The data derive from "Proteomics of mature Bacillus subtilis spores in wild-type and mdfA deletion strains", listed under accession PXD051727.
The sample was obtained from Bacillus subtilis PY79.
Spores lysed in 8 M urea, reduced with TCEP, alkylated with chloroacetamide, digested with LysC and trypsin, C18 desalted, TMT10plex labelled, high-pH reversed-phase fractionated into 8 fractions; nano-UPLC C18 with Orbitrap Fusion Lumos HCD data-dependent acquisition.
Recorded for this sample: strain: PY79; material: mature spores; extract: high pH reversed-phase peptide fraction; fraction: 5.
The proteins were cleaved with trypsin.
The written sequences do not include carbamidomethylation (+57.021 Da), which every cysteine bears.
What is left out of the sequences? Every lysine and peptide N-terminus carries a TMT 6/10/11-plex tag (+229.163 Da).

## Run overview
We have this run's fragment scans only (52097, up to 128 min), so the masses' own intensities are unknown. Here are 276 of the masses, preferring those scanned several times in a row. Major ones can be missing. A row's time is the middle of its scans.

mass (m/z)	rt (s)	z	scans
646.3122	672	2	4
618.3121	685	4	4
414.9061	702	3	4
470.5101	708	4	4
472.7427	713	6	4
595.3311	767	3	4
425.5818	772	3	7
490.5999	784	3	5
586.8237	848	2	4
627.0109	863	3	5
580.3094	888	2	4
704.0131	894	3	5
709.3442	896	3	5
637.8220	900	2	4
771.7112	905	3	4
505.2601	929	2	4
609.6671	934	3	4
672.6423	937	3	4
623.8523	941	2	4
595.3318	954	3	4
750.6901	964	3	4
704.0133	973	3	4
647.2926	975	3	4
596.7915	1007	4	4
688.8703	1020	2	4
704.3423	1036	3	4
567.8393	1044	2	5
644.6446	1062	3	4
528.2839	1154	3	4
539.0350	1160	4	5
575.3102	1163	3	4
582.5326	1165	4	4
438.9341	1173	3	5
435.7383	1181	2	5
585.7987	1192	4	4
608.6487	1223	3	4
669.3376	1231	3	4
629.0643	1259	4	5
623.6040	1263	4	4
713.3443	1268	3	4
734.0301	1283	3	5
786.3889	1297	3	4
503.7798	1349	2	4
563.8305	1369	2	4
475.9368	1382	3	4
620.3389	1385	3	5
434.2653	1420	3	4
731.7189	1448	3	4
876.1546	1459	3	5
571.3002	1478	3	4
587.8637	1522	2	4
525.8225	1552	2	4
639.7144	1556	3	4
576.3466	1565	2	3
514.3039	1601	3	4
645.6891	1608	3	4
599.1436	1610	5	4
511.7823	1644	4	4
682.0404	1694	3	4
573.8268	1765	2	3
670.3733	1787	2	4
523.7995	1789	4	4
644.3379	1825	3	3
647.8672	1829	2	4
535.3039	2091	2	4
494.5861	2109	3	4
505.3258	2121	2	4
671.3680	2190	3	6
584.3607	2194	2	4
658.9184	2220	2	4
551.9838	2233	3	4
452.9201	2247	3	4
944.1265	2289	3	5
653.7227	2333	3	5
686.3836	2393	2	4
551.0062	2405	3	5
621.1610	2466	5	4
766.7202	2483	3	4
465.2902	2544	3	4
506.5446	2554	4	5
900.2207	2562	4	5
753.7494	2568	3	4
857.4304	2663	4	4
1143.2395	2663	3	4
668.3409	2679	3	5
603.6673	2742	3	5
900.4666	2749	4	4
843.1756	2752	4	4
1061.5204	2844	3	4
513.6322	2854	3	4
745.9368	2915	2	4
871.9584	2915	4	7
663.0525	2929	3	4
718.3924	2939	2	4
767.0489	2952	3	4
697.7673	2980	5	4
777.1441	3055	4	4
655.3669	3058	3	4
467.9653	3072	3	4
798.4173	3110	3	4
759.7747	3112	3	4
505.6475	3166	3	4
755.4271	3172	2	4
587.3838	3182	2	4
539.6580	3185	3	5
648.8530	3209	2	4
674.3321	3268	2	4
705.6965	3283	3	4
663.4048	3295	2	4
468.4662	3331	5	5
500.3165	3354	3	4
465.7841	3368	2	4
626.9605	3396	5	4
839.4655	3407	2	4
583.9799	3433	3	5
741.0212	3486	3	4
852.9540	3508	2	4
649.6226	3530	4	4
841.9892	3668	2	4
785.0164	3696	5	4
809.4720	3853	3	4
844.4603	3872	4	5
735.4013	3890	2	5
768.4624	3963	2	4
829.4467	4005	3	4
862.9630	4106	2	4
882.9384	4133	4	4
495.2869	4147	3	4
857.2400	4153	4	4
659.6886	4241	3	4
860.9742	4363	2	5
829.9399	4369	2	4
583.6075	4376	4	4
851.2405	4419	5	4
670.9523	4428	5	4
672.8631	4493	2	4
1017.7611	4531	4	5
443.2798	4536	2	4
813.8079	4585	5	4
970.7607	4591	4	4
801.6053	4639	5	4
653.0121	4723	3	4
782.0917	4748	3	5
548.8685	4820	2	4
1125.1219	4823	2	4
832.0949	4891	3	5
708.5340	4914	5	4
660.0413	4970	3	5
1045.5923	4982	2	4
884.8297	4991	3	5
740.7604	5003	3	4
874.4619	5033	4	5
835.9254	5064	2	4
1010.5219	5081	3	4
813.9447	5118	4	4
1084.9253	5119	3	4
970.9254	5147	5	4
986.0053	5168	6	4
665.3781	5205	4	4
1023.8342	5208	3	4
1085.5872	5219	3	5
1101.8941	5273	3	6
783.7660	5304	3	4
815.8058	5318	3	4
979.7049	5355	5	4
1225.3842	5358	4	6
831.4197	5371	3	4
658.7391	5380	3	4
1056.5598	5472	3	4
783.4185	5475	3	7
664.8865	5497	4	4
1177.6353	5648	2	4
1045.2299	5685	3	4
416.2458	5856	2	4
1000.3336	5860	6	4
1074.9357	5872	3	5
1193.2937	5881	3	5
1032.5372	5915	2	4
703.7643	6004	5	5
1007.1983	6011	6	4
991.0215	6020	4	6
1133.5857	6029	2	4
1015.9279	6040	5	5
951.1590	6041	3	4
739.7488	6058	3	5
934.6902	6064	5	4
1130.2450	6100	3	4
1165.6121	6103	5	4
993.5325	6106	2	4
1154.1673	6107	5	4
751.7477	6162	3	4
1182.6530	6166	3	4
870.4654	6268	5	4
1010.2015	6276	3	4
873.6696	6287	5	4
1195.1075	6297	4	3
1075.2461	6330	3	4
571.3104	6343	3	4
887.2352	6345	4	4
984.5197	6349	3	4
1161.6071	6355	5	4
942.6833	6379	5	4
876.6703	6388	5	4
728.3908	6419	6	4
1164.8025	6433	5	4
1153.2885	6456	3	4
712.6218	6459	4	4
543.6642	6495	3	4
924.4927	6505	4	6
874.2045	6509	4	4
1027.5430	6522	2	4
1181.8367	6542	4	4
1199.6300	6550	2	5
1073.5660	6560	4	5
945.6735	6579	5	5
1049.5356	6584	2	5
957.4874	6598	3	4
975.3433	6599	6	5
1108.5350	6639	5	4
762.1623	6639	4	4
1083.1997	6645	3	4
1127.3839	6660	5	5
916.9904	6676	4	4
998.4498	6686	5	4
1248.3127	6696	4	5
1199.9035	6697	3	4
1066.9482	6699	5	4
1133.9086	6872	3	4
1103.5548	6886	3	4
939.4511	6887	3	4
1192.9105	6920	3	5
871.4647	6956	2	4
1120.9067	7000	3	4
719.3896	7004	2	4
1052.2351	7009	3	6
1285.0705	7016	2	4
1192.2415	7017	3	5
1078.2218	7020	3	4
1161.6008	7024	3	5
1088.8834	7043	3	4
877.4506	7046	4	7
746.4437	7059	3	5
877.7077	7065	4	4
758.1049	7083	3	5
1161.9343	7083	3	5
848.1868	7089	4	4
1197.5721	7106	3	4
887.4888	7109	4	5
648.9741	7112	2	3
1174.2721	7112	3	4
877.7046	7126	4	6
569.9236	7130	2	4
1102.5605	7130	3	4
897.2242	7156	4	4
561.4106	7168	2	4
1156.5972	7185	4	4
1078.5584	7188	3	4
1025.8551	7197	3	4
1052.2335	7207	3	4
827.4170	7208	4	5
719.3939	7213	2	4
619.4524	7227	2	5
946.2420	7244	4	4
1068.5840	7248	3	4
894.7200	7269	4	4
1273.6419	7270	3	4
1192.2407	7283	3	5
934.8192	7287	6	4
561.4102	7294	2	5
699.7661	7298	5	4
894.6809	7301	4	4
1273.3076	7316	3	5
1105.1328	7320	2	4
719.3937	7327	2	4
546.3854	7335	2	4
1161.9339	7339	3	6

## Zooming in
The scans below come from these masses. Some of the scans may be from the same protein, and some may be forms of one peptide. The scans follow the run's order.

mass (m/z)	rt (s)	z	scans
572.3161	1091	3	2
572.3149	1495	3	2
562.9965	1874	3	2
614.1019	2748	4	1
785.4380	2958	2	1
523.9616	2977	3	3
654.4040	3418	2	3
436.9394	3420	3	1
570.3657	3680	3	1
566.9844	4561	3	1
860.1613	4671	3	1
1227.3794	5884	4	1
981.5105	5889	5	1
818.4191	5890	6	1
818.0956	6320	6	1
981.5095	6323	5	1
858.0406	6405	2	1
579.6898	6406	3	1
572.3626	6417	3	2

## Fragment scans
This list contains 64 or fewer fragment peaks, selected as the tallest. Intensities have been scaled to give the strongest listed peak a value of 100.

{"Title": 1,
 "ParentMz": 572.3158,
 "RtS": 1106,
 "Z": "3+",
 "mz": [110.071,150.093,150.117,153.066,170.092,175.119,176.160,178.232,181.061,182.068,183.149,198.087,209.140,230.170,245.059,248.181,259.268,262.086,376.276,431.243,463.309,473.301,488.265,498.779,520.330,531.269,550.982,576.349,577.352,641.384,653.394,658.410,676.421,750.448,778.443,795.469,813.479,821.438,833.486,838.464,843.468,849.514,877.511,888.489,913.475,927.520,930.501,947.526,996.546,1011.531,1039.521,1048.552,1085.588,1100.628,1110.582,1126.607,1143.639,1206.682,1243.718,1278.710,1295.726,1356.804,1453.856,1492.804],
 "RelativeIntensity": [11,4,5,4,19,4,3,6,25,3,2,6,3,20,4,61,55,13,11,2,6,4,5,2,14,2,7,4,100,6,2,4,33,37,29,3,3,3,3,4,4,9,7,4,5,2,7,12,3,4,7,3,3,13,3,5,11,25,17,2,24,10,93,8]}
What each peak is: 376.276 is y1, 463.309 is y2, 520.330 is y3, 577.352 is y4, 676.421 is y5, 813.479 is y6, 927.520 is y8, 1039.521 is b8, 658.410 is y5-18, 795.469 is y6-18, 996.546 is y9-18, 498.779 is y9-18^2, 1206.682 is y11-18, 838.464 is b7-64, 1011.531 is a8, 550.982 is prec-64^3, 110.071 is Imm-H, 230.170 is intact tag
Putative peptide: NM[Oxidation]PISGGHVGGSK
Est. probability: 99%
From: Aerobic glycerol-3-phosphate dehydrogenase (glpD, P18158)

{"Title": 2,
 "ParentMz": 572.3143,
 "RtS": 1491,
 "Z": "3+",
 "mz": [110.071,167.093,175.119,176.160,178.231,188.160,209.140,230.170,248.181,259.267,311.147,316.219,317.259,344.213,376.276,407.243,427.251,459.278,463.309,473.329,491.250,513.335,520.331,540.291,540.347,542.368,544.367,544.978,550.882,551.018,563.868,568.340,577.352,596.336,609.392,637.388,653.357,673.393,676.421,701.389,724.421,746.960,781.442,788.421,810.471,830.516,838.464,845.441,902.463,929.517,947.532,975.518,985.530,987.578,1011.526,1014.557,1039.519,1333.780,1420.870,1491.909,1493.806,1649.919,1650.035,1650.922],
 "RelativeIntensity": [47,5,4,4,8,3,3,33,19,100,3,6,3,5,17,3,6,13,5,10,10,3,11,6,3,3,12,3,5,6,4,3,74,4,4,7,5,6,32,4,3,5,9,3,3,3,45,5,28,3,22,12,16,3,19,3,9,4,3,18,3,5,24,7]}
Same precursor as scan 1, but 6 min later. Shared peaks include that scan's b8, y1, y2, y3, y4 and y5.
What each peak is: 376.276 is y1, 463.309 is y2, 520.331 is y3, 577.352 is y4, 676.421 is y5, 407.243 is y6^2, 1014.557 is y9, 344.213 is b1, 491.250 is b2, 701.389 is b4, 788.421 is b5, 845.441 is b6, 902.463 is b7, 1039.519 is b8, 427.251 is b2-64, 637.388 is b4-64, 724.421 is b5-64, 781.442 is b6-64, 838.464 is b7-64, 975.518 is b8-64, 316.219 is a1, 673.393 is a4, 1011.526 is a8, 110.071 is Imm-H, 230.170 is intact tag
Putative peptide: NM[Oxidation]PISGGHVGGSK
Est. probability: 99%
From: Aerobic glycerol-3-phosphate dehydrogenase (glpD, P18158)

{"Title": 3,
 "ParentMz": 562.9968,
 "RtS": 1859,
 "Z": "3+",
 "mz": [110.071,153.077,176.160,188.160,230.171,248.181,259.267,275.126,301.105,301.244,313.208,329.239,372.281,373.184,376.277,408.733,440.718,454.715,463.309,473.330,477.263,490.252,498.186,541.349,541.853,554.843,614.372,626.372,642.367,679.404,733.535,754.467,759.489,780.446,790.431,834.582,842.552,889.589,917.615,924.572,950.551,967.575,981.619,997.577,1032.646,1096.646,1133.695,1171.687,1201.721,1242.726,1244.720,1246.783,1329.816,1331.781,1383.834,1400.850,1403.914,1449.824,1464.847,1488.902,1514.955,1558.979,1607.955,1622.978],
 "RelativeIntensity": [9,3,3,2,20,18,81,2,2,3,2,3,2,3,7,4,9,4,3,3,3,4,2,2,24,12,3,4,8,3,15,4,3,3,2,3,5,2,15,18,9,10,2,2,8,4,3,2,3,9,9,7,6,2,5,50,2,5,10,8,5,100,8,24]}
What each peak is: 376.277 is y1, 733.535 is y2, 834.582 is y3, 981.619 is y4, 1096.646 is y5, 917.615 is y4-64, 1032.646 is y5-64, 1133.695 is y6-64, 1246.783 is y7-64, 642.367 is b4-64, 230.171 is intact tag
Putative peptide: M[Oxidation]LTDM[Oxidation]TKK
Est. probability: 90%
From: Aerobic glycerol-3-phosphate dehydrogenase (glpD, P18158)

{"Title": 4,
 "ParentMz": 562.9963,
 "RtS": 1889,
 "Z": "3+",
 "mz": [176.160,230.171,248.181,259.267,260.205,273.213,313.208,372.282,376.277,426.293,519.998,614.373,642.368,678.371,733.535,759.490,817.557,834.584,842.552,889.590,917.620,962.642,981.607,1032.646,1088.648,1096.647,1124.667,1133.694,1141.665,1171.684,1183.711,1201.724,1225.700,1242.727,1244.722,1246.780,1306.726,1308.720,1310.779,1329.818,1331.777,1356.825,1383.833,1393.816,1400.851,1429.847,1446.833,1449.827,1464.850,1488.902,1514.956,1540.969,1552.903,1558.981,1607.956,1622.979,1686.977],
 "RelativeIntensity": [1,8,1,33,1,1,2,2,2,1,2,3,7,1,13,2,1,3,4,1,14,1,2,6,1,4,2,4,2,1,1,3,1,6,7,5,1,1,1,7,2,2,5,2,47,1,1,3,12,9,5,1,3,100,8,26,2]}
Same precursor as scan 3. The peaks in common include that scan's y1, y2, y3 and y5.
What each peak is: 376.277 is y1, 733.535 is y2, 834.584 is y3, 1096.647 is y5, 1310.779 is y7, 817.557 is y3-17, 917.620 is y4-64, 1032.646 is y5-64, 1133.694 is y6-64, 1246.780 is y7-64, 426.293 is b2-64, 642.368 is b4-64, 1686.977 is prec, 230.171 is intact tag
Putative peptide: M[Oxidation]LTDM[Oxidation]TKK
Est. probability: 90%
From: Aerobic glycerol-3-phosphate dehydrogenase (glpD, P18158)

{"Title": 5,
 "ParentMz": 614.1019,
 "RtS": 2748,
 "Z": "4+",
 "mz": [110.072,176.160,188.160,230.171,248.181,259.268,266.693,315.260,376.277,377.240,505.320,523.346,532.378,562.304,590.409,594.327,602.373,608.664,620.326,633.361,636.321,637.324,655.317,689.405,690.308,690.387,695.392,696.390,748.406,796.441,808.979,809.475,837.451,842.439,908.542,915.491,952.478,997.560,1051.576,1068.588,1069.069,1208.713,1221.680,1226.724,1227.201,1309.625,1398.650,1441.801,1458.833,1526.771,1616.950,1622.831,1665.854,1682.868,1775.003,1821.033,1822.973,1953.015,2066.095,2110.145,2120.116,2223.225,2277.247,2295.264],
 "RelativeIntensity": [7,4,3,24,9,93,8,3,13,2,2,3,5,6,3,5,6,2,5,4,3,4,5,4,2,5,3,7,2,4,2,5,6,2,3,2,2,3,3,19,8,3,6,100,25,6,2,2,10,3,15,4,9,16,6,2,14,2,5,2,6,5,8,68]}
What each peak is: 376.277 is y1, 633.361 is y3, 690.387 is y4, 837.451 is y5, 952.478 is y6, 748.406 is y9^2, 1616.950 is b8, 808.979 is b8^2, 1821.033 is b10, 315.260 is a1, 1227.201 is prec^2, 230.171 is intact tag
Putative peptide: LKEEGEKDFGPCK
Est. probability: 90%
From: Aerobic glycerol-3-phosphate dehydrogenase (glpD, P18158)

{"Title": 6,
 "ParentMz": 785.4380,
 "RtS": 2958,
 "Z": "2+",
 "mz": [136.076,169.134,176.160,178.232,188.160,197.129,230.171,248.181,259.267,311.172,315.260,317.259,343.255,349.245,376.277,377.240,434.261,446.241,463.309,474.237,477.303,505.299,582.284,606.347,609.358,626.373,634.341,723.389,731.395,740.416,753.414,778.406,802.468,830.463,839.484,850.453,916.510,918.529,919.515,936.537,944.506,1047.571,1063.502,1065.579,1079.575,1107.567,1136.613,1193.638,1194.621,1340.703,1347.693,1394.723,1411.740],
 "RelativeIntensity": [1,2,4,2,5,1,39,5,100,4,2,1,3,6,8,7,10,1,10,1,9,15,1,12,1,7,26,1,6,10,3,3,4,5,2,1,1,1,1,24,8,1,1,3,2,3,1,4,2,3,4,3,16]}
What each peak is: 376.277 is y1, 463.309 is y2, 626.373 is y3, 740.416 is y4, 839.484 is y5, 936.537 is y6, 1065.579 is y7, 1136.613 is y8, 1193.638 is y9, 377.240 is b1, 434.261 is b2, 505.299 is b3, 634.341 is b4, 731.395 is b5, 830.463 is b6, 944.506 is b7, 1107.567 is b8, 723.389 is y4-17, 918.529 is y6-18, 919.515 is y6-17, 1047.571 is y7-18, 349.245 is a1, 477.303 is a3, 606.347 is a4, 802.468 is a6, 916.510 is a7, 1079.575 is a8, 169.134 is internal PV-28, 197.129 is internal PV, 311.172 is internal PVN, 474.237 is internal PVNY, 136.076 is Imm-Y, 230.171 is intact tag
Putative peptide: FGAEPVNYSK
Est. probability: 99%
From: Aerobic glycerol-3-phosphate dehydrogenase (glpD, P18158)

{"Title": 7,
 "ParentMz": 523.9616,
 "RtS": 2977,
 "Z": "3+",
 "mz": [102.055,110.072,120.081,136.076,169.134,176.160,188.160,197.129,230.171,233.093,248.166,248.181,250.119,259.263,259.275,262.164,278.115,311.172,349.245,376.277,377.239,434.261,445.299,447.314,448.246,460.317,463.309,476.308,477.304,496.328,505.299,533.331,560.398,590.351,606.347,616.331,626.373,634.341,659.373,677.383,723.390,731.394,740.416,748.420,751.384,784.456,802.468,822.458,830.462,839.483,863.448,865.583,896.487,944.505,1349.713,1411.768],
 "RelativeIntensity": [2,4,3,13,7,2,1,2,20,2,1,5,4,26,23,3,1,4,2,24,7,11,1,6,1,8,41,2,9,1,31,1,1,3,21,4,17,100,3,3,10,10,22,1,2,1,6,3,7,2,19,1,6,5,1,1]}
The same neutral mass as scan 6, in a different charge state and at about the same time. Shared peaks include scan 6's b5, b6, b7, y1, y2, y3, y4 and y5.
What each peak is: 376.277 is y1, 463.309 is y2, 626.373 is y3, 740.416 is y4, 839.483 is y5, 377.239 is b1, 434.261 is b2, 505.299 is b3, 634.341 is b4, 731.394 is b5, 830.462 is b6, 944.505 is b7, 445.299 is y2-18, 723.390 is y4-17, 822.458 is y5-17, 616.331 is b4-18, 349.245 is a1, 477.304 is a3, 606.347 is a4, 802.468 is a6, 169.134 is internal PV-28, 197.129 is internal PV, 250.119 is internal NY-28, 278.115 is internal NY, 311.172 is internal PVN, 102.055 is Imm-E, 120.081 is Imm-F, 136.076 is Imm-Y, 230.171 is intact tag
Putative peptide: FGAEPVNYSK
Est. probability: 99%
From: Aerobic glycerol-3-phosphate dehydrogenase (glpD, P18158)

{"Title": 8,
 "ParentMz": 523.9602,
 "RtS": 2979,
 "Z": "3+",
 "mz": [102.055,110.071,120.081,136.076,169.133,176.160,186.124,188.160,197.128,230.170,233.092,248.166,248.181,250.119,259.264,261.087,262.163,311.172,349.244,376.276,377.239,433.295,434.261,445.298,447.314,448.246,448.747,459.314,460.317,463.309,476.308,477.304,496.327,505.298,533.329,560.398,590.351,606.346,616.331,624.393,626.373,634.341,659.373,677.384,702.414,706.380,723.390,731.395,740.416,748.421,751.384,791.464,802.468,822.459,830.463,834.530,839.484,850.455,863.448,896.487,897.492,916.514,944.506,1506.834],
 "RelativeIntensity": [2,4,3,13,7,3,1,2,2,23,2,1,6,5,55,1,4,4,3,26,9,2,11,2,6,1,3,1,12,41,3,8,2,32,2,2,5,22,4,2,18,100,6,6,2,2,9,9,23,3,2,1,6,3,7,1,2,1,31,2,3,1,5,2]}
The same neutral mass as scan 6, in a different charge state and at about the same time. Shared peaks include that scan's b5, b6, b7, y1, y2, y3, y4 and y5.
What each peak is: 376.276 is y1, 463.309 is y2, 626.373 is y3, 740.416 is y4, 839.484 is y5, 377.239 is b1, 434.261 is b2, 505.298 is b3, 634.341 is b4, 731.395 is b5, 830.463 is b6, 944.506 is b7, 445.298 is y2-18, 723.390 is y4-17, 822.459 is y5-17, 616.331 is b4-18, 349.244 is a1, 477.304 is a3, 606.346 is a4, 802.468 is a6, 916.514 is a7, 169.133 is internal PV-28, 197.128 is internal PV, 311.172 is internal PVN, 102.055 is Imm-E, 120.081 is Imm-F, 136.076 is Imm-Y, 230.170 is intact tag
Putative peptide: FGAEPVNYSK
Est. probability: 99%
From: Aerobic glycerol-3-phosphate dehydrogenase (glpD, P18158)

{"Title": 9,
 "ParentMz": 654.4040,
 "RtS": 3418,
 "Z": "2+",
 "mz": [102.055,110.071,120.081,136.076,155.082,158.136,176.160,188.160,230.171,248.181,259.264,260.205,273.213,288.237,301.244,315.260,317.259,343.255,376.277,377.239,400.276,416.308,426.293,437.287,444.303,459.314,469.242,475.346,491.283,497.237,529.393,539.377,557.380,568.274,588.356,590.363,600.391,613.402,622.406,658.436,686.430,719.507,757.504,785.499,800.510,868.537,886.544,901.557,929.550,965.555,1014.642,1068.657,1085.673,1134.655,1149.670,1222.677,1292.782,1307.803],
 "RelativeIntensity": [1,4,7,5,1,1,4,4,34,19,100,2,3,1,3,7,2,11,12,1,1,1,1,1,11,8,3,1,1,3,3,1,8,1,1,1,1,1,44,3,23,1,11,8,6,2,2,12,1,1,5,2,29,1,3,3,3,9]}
What each peak is: 376.277 is y1, 965.555 is y6, 343.255 is b1, 444.303 is b2, 686.430 is b4, 785.499 is b5, 459.314 is y2-64, 800.510 is y5-64, 901.557 is y6-64, 426.293 is b2-18, 539.377 is b3-18, 868.537 is b6-64, 315.260 is a1, 416.308 is a2, 529.393 is a3, 658.436 is a4, 757.504 is a5, 622.406 is prec-64^2, 1307.803 is prec, 102.055 is Imm-E, 230.171 is intact tag
Putative peptide: LTIEVM[Oxidation]K
Est. probability: 60%
Not ruled out: ITIEVM[Oxidation]K (35%)
The sequence fits with Ile and with Leu.
From: Aerobic glycerol-3-phosphate dehydrogenase (glpD, P18158) (or a close relative)

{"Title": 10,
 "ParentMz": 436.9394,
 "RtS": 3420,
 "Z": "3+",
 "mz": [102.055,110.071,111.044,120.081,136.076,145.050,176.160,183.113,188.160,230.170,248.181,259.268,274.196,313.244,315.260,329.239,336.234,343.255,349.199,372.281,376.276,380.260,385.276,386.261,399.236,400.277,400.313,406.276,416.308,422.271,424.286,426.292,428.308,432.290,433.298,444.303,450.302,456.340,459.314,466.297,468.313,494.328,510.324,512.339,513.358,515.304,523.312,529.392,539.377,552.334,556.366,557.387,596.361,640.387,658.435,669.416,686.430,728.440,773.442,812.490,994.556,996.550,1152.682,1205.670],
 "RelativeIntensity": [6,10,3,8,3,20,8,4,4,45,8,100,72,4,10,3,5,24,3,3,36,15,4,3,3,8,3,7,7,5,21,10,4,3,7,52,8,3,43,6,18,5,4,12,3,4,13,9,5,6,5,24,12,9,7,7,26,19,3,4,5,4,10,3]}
What each peak is: 376.276 is y1, 523.312 is y2, 343.255 is b1, 444.303 is b2, 557.387 is b3, 686.430 is b4, 459.314 is y2-64, 426.292 is b2-18, 539.377 is b3-18, 315.260 is a1, 416.308 is a2, 529.392 is a3, 658.435 is a4, 102.055 is Imm-E, 230.170 is intact tag
Putative peptide: LTIEVM[Oxidation]K at M+1
Est. probability: 70%
Not ruled out: ITIEVM[Oxidation]K at M+1 (30%)
The sequence fits with Ile and with Leu.
From: Aerobic glycerol-3-phosphate dehydrogenase (glpD, P18158) (or a close relative)

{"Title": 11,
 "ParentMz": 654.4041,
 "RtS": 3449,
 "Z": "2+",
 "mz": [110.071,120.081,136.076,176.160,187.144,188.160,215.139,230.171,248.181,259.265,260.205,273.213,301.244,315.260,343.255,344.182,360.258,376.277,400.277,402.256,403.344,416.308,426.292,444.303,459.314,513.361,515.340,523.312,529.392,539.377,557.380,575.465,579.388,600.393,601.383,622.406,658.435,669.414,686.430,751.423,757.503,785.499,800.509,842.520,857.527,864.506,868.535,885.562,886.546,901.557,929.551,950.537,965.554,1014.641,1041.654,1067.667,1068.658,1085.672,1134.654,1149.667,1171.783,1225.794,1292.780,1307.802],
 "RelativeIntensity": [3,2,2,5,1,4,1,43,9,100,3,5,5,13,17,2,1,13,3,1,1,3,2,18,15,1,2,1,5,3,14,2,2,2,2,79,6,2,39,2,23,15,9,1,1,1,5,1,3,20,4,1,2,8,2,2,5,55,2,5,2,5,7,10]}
What each peak is: 376.277 is y1, 523.312 is y2, 751.423 is y4, 864.506 is y5, 965.554 is y6, 343.255 is b1, 444.303 is b2, 686.430 is b4, 785.499 is b5, 459.314 is y2-64, 800.509 is y5-64, 901.557 is y6-64, 426.292 is b2-18, 539.377 is b3-18, 868.535 is b6-64, 315.260 is a1, 416.308 is a2, 529.392 is a3, 658.435 is a4, 757.503 is a5, 622.406 is prec-64^2, 1307.802 is prec, 344.182 is internal TIE, 230.171 is intact tag
Putative peptide: LTIEVM[Oxidation]K
Est. probability: 60%
Not ruled out: ITIEVM[Oxidation]K (35%)
The sequence fits with Ile and with Leu.
From: Aerobic glycerol-3-phosphate dehydrogenase (glpD, P18158) (or a close relative)

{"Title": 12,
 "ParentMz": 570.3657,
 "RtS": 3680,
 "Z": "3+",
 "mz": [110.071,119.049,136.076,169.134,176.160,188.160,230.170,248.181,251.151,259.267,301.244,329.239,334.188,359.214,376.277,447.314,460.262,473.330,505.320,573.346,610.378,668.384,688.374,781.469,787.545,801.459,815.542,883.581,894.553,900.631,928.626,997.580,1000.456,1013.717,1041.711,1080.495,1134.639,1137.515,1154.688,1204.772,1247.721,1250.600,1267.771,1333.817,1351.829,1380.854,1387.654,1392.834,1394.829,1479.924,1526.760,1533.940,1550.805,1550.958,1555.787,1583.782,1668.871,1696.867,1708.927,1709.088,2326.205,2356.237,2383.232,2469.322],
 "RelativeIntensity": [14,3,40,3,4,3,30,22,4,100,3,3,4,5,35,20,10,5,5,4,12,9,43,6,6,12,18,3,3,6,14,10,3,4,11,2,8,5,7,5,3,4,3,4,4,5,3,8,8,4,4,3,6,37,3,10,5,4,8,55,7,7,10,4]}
What each peak is: 376.277 is y1, 505.320 is y2, 668.384 is y3, 781.469 is y4, 894.553 is y5, 1380.854 is y7, 329.239 is b1, 815.542 is b3, 928.626 is b4, 1041.711 is b5, 1204.772 is b6, 1333.817 is b7, 301.244 is a1, 787.545 is a3, 900.631 is a4, 1013.717 is a5, 1709.088 is prec, 136.076 is Imm-Y, 230.170 is intact tag
Putative peptide: VKELLYEK
Est. probability: 99%
From: Aerobic glycerol-3-phosphate dehydrogenase (glpD, P18158)

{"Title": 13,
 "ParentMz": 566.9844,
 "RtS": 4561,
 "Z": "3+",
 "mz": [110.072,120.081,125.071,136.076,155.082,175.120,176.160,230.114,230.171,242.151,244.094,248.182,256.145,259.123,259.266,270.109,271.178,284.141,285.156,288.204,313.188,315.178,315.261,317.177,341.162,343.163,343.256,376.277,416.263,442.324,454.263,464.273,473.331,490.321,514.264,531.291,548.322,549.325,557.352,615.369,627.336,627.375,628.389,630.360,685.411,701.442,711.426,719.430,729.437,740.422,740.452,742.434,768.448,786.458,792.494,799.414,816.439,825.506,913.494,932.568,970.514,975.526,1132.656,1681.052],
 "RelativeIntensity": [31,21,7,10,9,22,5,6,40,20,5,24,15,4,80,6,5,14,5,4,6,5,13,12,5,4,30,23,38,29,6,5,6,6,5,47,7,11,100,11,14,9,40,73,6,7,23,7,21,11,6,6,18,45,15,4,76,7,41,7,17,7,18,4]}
What each peak is: 175.120 is y1, 288.204 is y2, 416.263 is y3, 531.291 is y4, 630.360 is y5, 816.439 is y6, 913.494 is y7, 970.514 is y8, 343.256 is b1, 442.324 is b2, 557.352 is b3, 628.389 is b4, 729.437 is b5, 786.458 is b6, 271.178 is y2-17, 514.264 is y4-17, 799.414 is y6-17, 711.426 is b5-18, 768.448 is b6-18, 315.261 is a1, 701.442 is a5, 155.082 is internal GP, 230.114 is internal ATG, 242.151 is internal QL, 244.094 is internal DQ, 256.145 is internal PW-28, 284.141 is internal PW, 341.162 is internal GPW, 343.163 is internal VDQ, 230.171 is intact tag
Putative peptide: IVN[Deamidated]ATGPWVDQLR
Est. probability: 99%
From: Aerobic glycerol-3-phosphate dehydrogenase (glpD, P18158)

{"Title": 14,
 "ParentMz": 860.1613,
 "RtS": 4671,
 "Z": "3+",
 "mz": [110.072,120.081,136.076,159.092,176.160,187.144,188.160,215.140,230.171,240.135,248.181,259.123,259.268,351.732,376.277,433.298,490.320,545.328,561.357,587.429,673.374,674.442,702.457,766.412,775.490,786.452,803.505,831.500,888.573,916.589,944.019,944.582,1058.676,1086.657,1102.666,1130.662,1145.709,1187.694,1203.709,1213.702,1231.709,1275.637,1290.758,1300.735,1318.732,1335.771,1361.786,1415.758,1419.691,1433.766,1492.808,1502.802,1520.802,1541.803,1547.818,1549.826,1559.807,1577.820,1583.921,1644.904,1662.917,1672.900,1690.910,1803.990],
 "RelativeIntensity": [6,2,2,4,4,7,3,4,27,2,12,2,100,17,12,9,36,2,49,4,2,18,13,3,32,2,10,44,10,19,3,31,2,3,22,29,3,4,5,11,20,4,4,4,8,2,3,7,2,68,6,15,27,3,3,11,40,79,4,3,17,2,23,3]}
What each peak is: 376.277 is y1, 433.298 is y2, 490.320 is y3, 561.357 is y4, 674.442 is y5, 775.490 is y6, 888.573 is y7, 1058.676 is y9, 1145.709 is y10, 587.429 is b1, 702.457 is b2, 351.732 is b2^2, 831.500 is b3, 944.582 is b4, 1130.662 is b5, 1231.709 is b6, 1318.732 is b7, 1433.766 is b8, 1520.802 is b9, 1577.820 is b10, 1690.910 is b11, 1803.990 is b12, 1213.702 is b6-18, 1300.735 is b7-18, 1415.758 is b8-18, 1502.802 is b9-18, 1559.807 is b10-18, 1672.900 is b11-18, 944.019 is b13-18^2, 803.505 is a3, 916.589 is a4, 1102.666 is a5, 1203.709 is a6, 1492.808 is a9, 1549.826 is a10, 1662.917 is a11, 187.144 is internal IT-28, 215.140 is internal IT, 159.092 is Imm-W, 230.171 is intact tag
Putative peptide: KDEIWTSDSGLITIAGGK
Est. probability: 99%
From: Aerobic glycerol-3-phosphate dehydrogenase (glpD, P18158)

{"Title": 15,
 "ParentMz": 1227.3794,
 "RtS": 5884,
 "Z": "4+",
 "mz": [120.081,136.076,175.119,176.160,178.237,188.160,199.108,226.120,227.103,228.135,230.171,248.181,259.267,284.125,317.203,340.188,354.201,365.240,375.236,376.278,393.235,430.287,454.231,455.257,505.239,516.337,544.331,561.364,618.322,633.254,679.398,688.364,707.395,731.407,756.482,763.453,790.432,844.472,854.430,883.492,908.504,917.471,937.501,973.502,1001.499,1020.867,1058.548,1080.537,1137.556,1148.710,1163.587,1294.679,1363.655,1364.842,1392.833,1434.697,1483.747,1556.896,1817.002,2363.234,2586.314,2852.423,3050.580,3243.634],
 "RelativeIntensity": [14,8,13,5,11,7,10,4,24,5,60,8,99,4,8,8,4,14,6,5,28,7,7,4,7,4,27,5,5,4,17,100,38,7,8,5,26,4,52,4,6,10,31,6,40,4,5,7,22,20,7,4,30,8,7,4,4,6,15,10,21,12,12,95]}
What each peak is: 175.119 is y1, 375.236 is y3, 688.364 is y6, 3050.580 is y25, 317.203 is b1, 430.287 is b2, 544.331 is b3, 707.395 is b4, 854.430 is b5, 1001.499 is b6, 790.432 is b5-64, 937.501 is b6-64, 1080.537 is b7-18, 516.337 is a3, 679.398 is a4, 973.502 is a6, 340.188 is internal PEL, 454.231 is internal PELN, 120.081 is Imm-F, 136.076 is Imm-Y, 230.171 is intact tag
Putative peptide: SINYM[Oxidation]FPELNITAN[Deamidated]DIESSWAGLRPLIHEEGKDPSEISR at M+2
Est. probability: 35%
Not ruled out: SINYM[Oxidation]FPELNITANDIESSWAGLRPLIHEEGKDPSEISR at M+3 (30%); SINYM[Oxidation]FPELN[Deamidated]ITANDIESSWAGLRPLIHEEGKDPSEISR at M+2 (20%)
The extra dalton could be deamidation or an isotope peak.
From: Aerobic glycerol-3-phosphate dehydrogenase (glpD, P18158)

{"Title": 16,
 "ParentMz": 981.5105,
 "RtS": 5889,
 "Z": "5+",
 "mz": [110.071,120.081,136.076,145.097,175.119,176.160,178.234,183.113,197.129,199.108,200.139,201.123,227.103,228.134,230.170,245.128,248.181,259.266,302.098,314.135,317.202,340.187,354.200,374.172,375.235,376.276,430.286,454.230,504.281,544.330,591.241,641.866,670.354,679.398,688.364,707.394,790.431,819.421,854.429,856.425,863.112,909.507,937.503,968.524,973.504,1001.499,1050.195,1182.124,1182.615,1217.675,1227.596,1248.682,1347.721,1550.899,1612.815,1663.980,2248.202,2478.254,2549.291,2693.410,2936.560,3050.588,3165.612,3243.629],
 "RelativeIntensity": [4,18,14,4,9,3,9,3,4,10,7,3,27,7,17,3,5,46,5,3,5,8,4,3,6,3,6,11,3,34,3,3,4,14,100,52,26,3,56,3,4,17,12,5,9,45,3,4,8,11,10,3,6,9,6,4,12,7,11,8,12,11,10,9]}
What each peak is: 175.119 is y1, 375.235 is y3, 504.281 is y4, 688.364 is y6, 1217.675 is y9, 1612.815 is y12, 968.524 is y15^2, 2693.410 is y22, 3050.588 is y25, 317.202 is b1, 430.286 is b2, 544.330 is b3, 707.394 is b4, 854.429 is b5, 1001.499 is b6, 1227.596 is b8, 245.128 is y2-17, 670.354 is y6-18, 790.431 is b5-64, 937.503 is b6-64, 679.398 is a4, 973.504 is a6, 183.113 is internal IS-18, 199.108 is internal PE-28, 200.139 is internal IN-28, 201.123 is internal IS, 227.103 is internal PE, 228.134 is internal IN, 314.135 is internal PSE, 340.187 is internal PEL, 374.172 is internal FPE, 454.230 is internal PELN, 110.071 is Imm-H, 120.081 is Imm-F, 136.076 is Imm-Y, 230.170 is intact tag
Putative peptide: SINYM[Oxidation]FPELNITANDIESSWAGLRPLIHEEGKDPSEISR
Est. probability: 90%
From: Aerobic glycerol-3-phosphate dehydrogenase (glpD, P18158)

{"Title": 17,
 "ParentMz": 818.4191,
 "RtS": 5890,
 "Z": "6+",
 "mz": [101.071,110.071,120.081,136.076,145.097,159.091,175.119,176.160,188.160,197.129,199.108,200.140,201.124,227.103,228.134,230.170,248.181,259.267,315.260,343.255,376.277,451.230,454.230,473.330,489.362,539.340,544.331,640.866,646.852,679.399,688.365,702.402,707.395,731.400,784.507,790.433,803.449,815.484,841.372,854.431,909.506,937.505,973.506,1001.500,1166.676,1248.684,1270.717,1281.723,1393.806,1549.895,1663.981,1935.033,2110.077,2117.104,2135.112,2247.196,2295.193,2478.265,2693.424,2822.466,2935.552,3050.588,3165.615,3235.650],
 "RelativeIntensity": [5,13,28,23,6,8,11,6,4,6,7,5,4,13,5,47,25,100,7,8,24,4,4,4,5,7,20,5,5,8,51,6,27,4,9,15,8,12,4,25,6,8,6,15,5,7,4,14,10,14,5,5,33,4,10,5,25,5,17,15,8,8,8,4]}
What each peak is: 175.119 is y1, 688.365 is y6, 2693.424 is y22, 2822.466 is y23, 2935.552 is y24, 3050.588 is y25, 3165.615 is y26, 544.331 is b3, 707.395 is b4, 854.431 is b5, 1001.500 is b6, 790.433 is b5-64, 937.505 is b6-64, 679.399 is a4, 973.506 is a6, 454.230 is internal PELN, 110.071 is Imm-H, 120.081 is Imm-F, 136.076 is Imm-Y, 159.091 is Imm-W, 230.170 is intact tag
Putative peptide: SINYM[Oxidation]FPELNITAN[Deamidated]DIESSWAGLRPLIHEEGKDPSEISR at M+1
Est. probability: 45%
Not ruled out: SINYM[Oxidation]FPELN[Deamidated]ITANDIESSWAGLRPLIHEEGKDPSEISR at M+1 (25%); SINYM[Oxidation]FPELN[Deamidated]ITAN[Deamidated]DIESSWAGLRPLIHEEGKDPSEISR (15%)
The extra dalton could be deamidation or an isotope peak.
From: Aerobic glycerol-3-phosphate dehydrogenase (glpD, P18158)

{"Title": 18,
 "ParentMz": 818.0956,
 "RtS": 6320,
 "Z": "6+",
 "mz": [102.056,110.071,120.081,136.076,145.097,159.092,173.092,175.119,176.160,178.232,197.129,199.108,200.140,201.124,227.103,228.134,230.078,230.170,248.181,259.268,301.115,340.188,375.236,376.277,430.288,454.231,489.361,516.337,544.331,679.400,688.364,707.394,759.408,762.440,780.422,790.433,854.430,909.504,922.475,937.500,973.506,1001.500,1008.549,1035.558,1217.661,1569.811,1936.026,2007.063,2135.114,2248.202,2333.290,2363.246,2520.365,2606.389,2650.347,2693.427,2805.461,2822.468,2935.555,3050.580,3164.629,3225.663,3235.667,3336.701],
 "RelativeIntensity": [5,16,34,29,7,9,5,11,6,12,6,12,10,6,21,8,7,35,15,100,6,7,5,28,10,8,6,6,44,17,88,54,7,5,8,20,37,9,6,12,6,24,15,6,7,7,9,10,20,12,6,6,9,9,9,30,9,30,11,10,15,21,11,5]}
Same neutral mass as scan 16, at another charge, but 7 min later. Recurring here: that scan's b5, b6, y1, y3, y6, y9, y22 and y25.
What each peak is: 175.119 is y1, 375.236 is y3, 688.364 is y6, 1217.661 is y9, 1936.026 is y15, 2333.290 is y19, 2606.389 is y21, 2693.427 is y22, 2822.468 is y23, 2935.555 is y24, 3050.580 is y25, 3164.629 is y26, 3235.667 is y27, 3336.701 is y28, 430.288 is b2, 544.331 is b3, 707.394 is b4, 854.430 is b5, 1001.500 is b6, 2805.461 is y23-17, 790.433 is b5-64, 937.500 is b6-64, 516.337 is a3, 679.400 is a4, 973.506 is a6, 145.097 is internal TA-28, 173.092 is internal TA, 199.108 is internal PE-28, 200.140 is internal IN-28, 201.124 is internal IS, 227.103 is internal PE, 228.134 is internal IN, 230.078 is internal ND, 301.115 is internal AND, 340.188 is internal PEL, 454.231 is internal PELN, 102.056 is Imm-E, 110.071 is Imm-H, 120.081 is Imm-F, 136.076 is Imm-Y, 159.092 is Imm-W, 230.170 is intact tag
Putative peptide: SINYM[Oxidation]FPELNITANDIESSWAGLRPLIHEEGKDPSEISR
Est. probability: 90%
From: Aerobic glycerol-3-phosphate dehydrogenase (glpD, P18158)

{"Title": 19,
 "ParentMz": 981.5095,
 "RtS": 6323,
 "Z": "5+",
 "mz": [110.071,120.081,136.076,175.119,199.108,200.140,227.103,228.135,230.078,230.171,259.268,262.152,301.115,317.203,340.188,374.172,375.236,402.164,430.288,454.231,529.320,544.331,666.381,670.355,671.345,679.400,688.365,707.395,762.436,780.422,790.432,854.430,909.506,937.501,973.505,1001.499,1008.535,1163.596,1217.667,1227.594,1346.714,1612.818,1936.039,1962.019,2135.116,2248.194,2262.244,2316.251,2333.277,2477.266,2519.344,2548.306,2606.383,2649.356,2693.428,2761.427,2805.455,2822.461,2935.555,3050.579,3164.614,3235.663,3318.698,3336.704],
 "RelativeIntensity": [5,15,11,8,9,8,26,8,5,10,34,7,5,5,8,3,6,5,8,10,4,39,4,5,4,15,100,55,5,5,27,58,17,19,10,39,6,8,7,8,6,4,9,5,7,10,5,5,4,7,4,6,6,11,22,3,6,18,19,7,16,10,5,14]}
Same precursor as scan 16, but 7 min later. Recurring here: scan 16's b8, y1, y3, y6, y9, y12, y22 and y25.
What each peak is: 175.119 is y1, 262.152 is y2, 375.236 is y3, 688.365 is y6, 1217.667 is y9, 1346.714 is y10, 1612.818 is y12, 1936.039 is y15, 2262.244 is y18, 2333.277 is y19, 2519.344 is y20, 2606.383 is y21, 2693.428 is y22, 2822.461 is y23, 2935.555 is y24, 3050.579 is y25, 3164.614 is y26, 3235.663 is y27, 3336.704 is y28, 317.203 is b1, 430.288 is b2, 544.331 is b3, 707.395 is b4, 854.430 is b5, 1001.499 is b6, 1227.594 is b8, 670.355 is y6-18, 2316.251 is y19-17, 2805.455 is y23-17, 3318.698 is y28-18, 790.432 is b5-64, 937.501 is b6-64, 1163.596 is b8-64, 679.400 is a4, 973.505 is a6, 199.108 is internal PE-28, 200.140 is internal IN-28, 227.103 is internal PE, 228.135 is internal IN, 230.078 is internal ND, 301.115 is internal AND, 340.188 is internal PEL, 374.172 is internal FPE, 402.164 is internal TAND, 454.231 is internal PELN, 110.071 is Imm-H, 120.081 is Imm-F, 136.076 is Imm-Y, 230.171 is intact tag
Putative peptide: SINYM[Oxidation]FPELNITANDIESSWAGLRPLIHEEGKDPSEISR
Est. probability: 99%
From: Aerobic glycerol-3-phosphate dehydrogenase (glpD, P18158)

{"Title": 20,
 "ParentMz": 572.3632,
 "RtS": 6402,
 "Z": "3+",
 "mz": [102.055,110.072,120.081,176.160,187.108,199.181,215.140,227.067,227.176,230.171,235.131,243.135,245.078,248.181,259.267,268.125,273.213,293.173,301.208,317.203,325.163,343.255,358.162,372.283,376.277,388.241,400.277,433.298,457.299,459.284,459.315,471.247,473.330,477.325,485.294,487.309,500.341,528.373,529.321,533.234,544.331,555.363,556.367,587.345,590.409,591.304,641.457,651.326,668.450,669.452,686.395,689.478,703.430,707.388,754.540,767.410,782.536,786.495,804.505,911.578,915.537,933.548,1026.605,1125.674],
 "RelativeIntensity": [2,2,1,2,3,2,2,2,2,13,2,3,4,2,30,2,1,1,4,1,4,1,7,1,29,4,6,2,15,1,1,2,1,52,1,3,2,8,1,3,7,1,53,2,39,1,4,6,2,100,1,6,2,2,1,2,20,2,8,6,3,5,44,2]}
What each peak is: 376.277 is y1, 477.325 is y2, 590.409 is y3, 689.478 is y4, 804.505 is y5, 933.548 is y6, 301.208 is b1, 400.277 is b2, 457.299 is b3, 556.367 is b4, 669.452 is b5, 782.536 is b6, 911.578 is b7, 1026.605 is b8, 1125.674 is b9, 459.315 is y2-18, 786.495 is y5-18, 915.537 is y6-18, 273.213 is a1, 372.283 is a2, 528.373 is a4, 641.457 is a5, 754.540 is a6, 199.181 is internal LI-28, 215.140 is internal LT, 227.067 is internal ED-18, 227.176 is internal LI, 243.135 is internal IE, 245.078 is internal ED, 358.162 is internal IED, 471.247 is internal LIED, 102.055 is Imm-E, 230.171 is intact tag
Putative peptide: AVGVLIEDVLTK
Est. probability: 99%
From: Aerobic glycerol-3-phosphate dehydrogenase (glpD, P18158)

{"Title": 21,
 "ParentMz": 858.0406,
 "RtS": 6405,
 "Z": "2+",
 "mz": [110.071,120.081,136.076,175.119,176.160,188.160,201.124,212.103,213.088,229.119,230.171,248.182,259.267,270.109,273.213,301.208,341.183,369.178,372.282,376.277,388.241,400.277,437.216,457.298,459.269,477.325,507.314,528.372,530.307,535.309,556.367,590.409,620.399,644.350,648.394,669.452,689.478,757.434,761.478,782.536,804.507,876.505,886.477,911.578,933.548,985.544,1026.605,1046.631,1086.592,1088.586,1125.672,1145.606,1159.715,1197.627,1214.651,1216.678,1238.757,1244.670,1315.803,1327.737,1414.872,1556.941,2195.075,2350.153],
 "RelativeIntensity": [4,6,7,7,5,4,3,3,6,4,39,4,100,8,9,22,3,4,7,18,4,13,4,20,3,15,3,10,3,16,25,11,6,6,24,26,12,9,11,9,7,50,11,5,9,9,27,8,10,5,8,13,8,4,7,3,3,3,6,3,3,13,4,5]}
The same neutral mass as scan 20, in a different charge state and at about the same time. Recurring here: that scan's b8, b9, y1, y2, y3, y4, y5 and y6.
What each peak is: 376.277 is y1, 477.325 is y2, 590.409 is y3, 689.478 is y4, 804.507 is y5, 933.548 is y6, 1046.631 is y7, 1159.715 is y8, 1315.803 is y10, 1414.872 is y11, 301.208 is b1, 400.277 is b2, 457.298 is b3, 556.367 is b4, 669.452 is b5, 782.536 is b6, 911.578 is b7, 1026.605 is b8, 1125.672 is b9, 1238.757 is b10, 273.213 is a1, 372.282 is a2, 528.372 is a4, 230.171 is intact tag
Putative peptide: AVGVLIEDVLTK
Est. probability: 99%
From: Aerobic glycerol-3-phosphate dehydrogenase (glpD, P18158)
Probably mixed in: GTFIIDPDGVIQTVEINAGGIGR (3+), giving 175.119 is y1, 388.241 is b2, 459.269 is y5, 530.307 is y6, 535.309 is b3, 644.350 is y7, 648.394 is b4, 757.434 is y8, 761.478 is b5, 876.505 is b6, 886.477 is y9, 985.544 is y10, 1086.592 is y11, 1088.586 is b8, 1145.606 is b9, 1214.651 is y12, 1244.670 is b10, 1327.737 is y13

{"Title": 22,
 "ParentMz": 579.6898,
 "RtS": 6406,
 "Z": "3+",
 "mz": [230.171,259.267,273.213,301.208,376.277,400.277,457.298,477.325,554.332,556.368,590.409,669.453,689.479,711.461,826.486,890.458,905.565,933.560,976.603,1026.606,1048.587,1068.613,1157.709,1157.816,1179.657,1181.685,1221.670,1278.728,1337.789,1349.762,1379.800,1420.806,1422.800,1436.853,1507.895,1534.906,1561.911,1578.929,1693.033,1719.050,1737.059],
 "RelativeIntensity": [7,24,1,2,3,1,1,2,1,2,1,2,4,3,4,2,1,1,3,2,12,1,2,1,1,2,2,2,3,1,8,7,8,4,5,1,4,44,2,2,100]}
Relative to scan 20, the neutral mass is about 21.98 Da heavier. The peaks in common include scan 20's b2, b3, b4, b5, y1, y2, y3 and y4. Shifted by that mass: that scan's b8 to 1048.587, y5 to 826.486.
What each peak is: 376.277 is y1, 477.325 is y2, 590.409 is y3, 689.479 is y4, 826.486 is y5, 1068.613 is y7, 1337.789 is y10, 1436.853 is y11, 301.208 is b1, 400.277 is b2, 457.298 is b3, 556.368 is b4, 669.453 is b5, 1048.587 is b8, 273.213 is a1, 1737.059 is prec, 230.171 is intact tag
Putative peptide: AVGVLIEDVLTK + a sodium ion in place of a proton (+21.982 Da) (site open)
Est. probability: 90%
From: Aerobic glycerol-3-phosphate dehydrogenase (glpD, P18158)

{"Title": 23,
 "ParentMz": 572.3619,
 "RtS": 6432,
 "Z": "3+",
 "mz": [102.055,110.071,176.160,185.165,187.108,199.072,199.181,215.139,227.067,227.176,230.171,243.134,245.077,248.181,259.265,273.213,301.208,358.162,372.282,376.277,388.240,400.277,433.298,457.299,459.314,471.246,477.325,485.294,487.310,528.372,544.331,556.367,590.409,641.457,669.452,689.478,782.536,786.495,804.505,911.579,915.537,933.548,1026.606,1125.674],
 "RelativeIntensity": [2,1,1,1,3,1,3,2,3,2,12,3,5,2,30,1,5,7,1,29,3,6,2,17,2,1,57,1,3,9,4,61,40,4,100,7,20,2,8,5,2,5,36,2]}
The same neutral mass as scan 21, in a different charge state and at about the same time. The peaks in common include scan 21's b8, b9, y1, y2, y3, y4, y5 and y6.
What each peak is: 376.277 is y1, 477.325 is y2, 590.409 is y3, 689.478 is y4, 804.505 is y5, 933.548 is y6, 301.208 is b1, 400.277 is b2, 457.299 is b3, 556.367 is b4, 669.452 is b5, 782.536 is b6, 911.579 is b7, 1026.606 is b8, 1125.674 is b9, 459.314 is y2-18, 786.495 is y5-18, 915.537 is y6-18, 273.213 is a1, 372.282 is a2, 528.372 is a4, 641.457 is a5, 199.181 is internal LI-28, 215.139 is internal LT, 227.067 is internal ED-18, 227.176 is internal LI, 243.134 is internal IE, 245.077 is internal ED, 358.162 is internal IED, 471.246 is internal LIED, 102.055 is Imm-E, 230.171 is intact tag
Putative peptide: AVGVLIEDVLTK
Est. probability: 99%
From: Aerobic glycerol-3-phosphate dehydrogenase (glpD, P18158)

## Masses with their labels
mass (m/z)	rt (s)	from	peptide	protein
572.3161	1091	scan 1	NM[Oxidation]PISGGHVGGSK	glpD
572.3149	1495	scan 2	NM[Oxidation]PISGGHVGGSK	glpD
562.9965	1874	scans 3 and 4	M[Oxidation]LTDM[Oxidation]TKK	glpD
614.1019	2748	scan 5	LKEEGEKDFGPCK	glpD
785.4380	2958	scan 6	FGAEPVNYSK	glpD
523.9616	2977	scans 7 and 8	FGAEPVNYSK	glpD
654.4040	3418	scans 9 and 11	LTIEVM[Oxidation]K (I or L uncertain)	glpD (or a close relative)
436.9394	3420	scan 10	LTIEVM[Oxidation]K at M+1 (I or L uncertain)	glpD (or a close relative)
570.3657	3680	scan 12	VKELLYEK	glpD
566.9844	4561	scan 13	IVN[Deamidated]ATGPWVDQLR	glpD
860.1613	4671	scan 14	KDEIWTSDSGLITIAGGK	glpD
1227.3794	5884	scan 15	SINYM[Oxidation]FPELNITAN[Deamidated]DIESSWAGLRPLIHEEGKDPSEISR at M+2 (uncertain)	glpD
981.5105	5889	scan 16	SINYM[Oxidation]FPELNITANDIESSWAGLRPLIHEEGKDPSEISR	glpD
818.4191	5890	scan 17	SINYM[Oxidation]FPELNITAN[Deamidated]DIESSWAGLRPLIHEEGKDPSEISR at M+1 (uncertain)	glpD
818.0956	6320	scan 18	SINYM[Oxidation]FPELNITANDIESSWAGLRPLIHEEGKDPSEISR	glpD
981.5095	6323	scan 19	SINYM[Oxidation]FPELNITANDIESSWAGLRPLIHEEGKDPSEISR	glpD
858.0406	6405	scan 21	AVGVLIEDVLTK	glpD
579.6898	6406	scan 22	AVGVLIEDVLTK, carrying a sodium ion in place of a proton (+21.982 Da) at an undetermined site	glpD
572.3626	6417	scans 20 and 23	AVGVLIEDVLTK	glpD

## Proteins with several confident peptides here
- Scans 1, 2, 3, 4, 5, 6, 7, 8, 9, 10, 11, 12, 13, 14, 15, 16, 17, 18, 19, 20, 21, 22 and 23: 10 peptides of Aerobic glycerol-3-phosphate dehydrogenase (glpD, P18158). These scans cover residues 14-21, 176-182, 187-204, 207-218, 228-240, 320-376, 395-407 and 410-422 of its 555 residues. 1 of the peptides could also come from a close relative.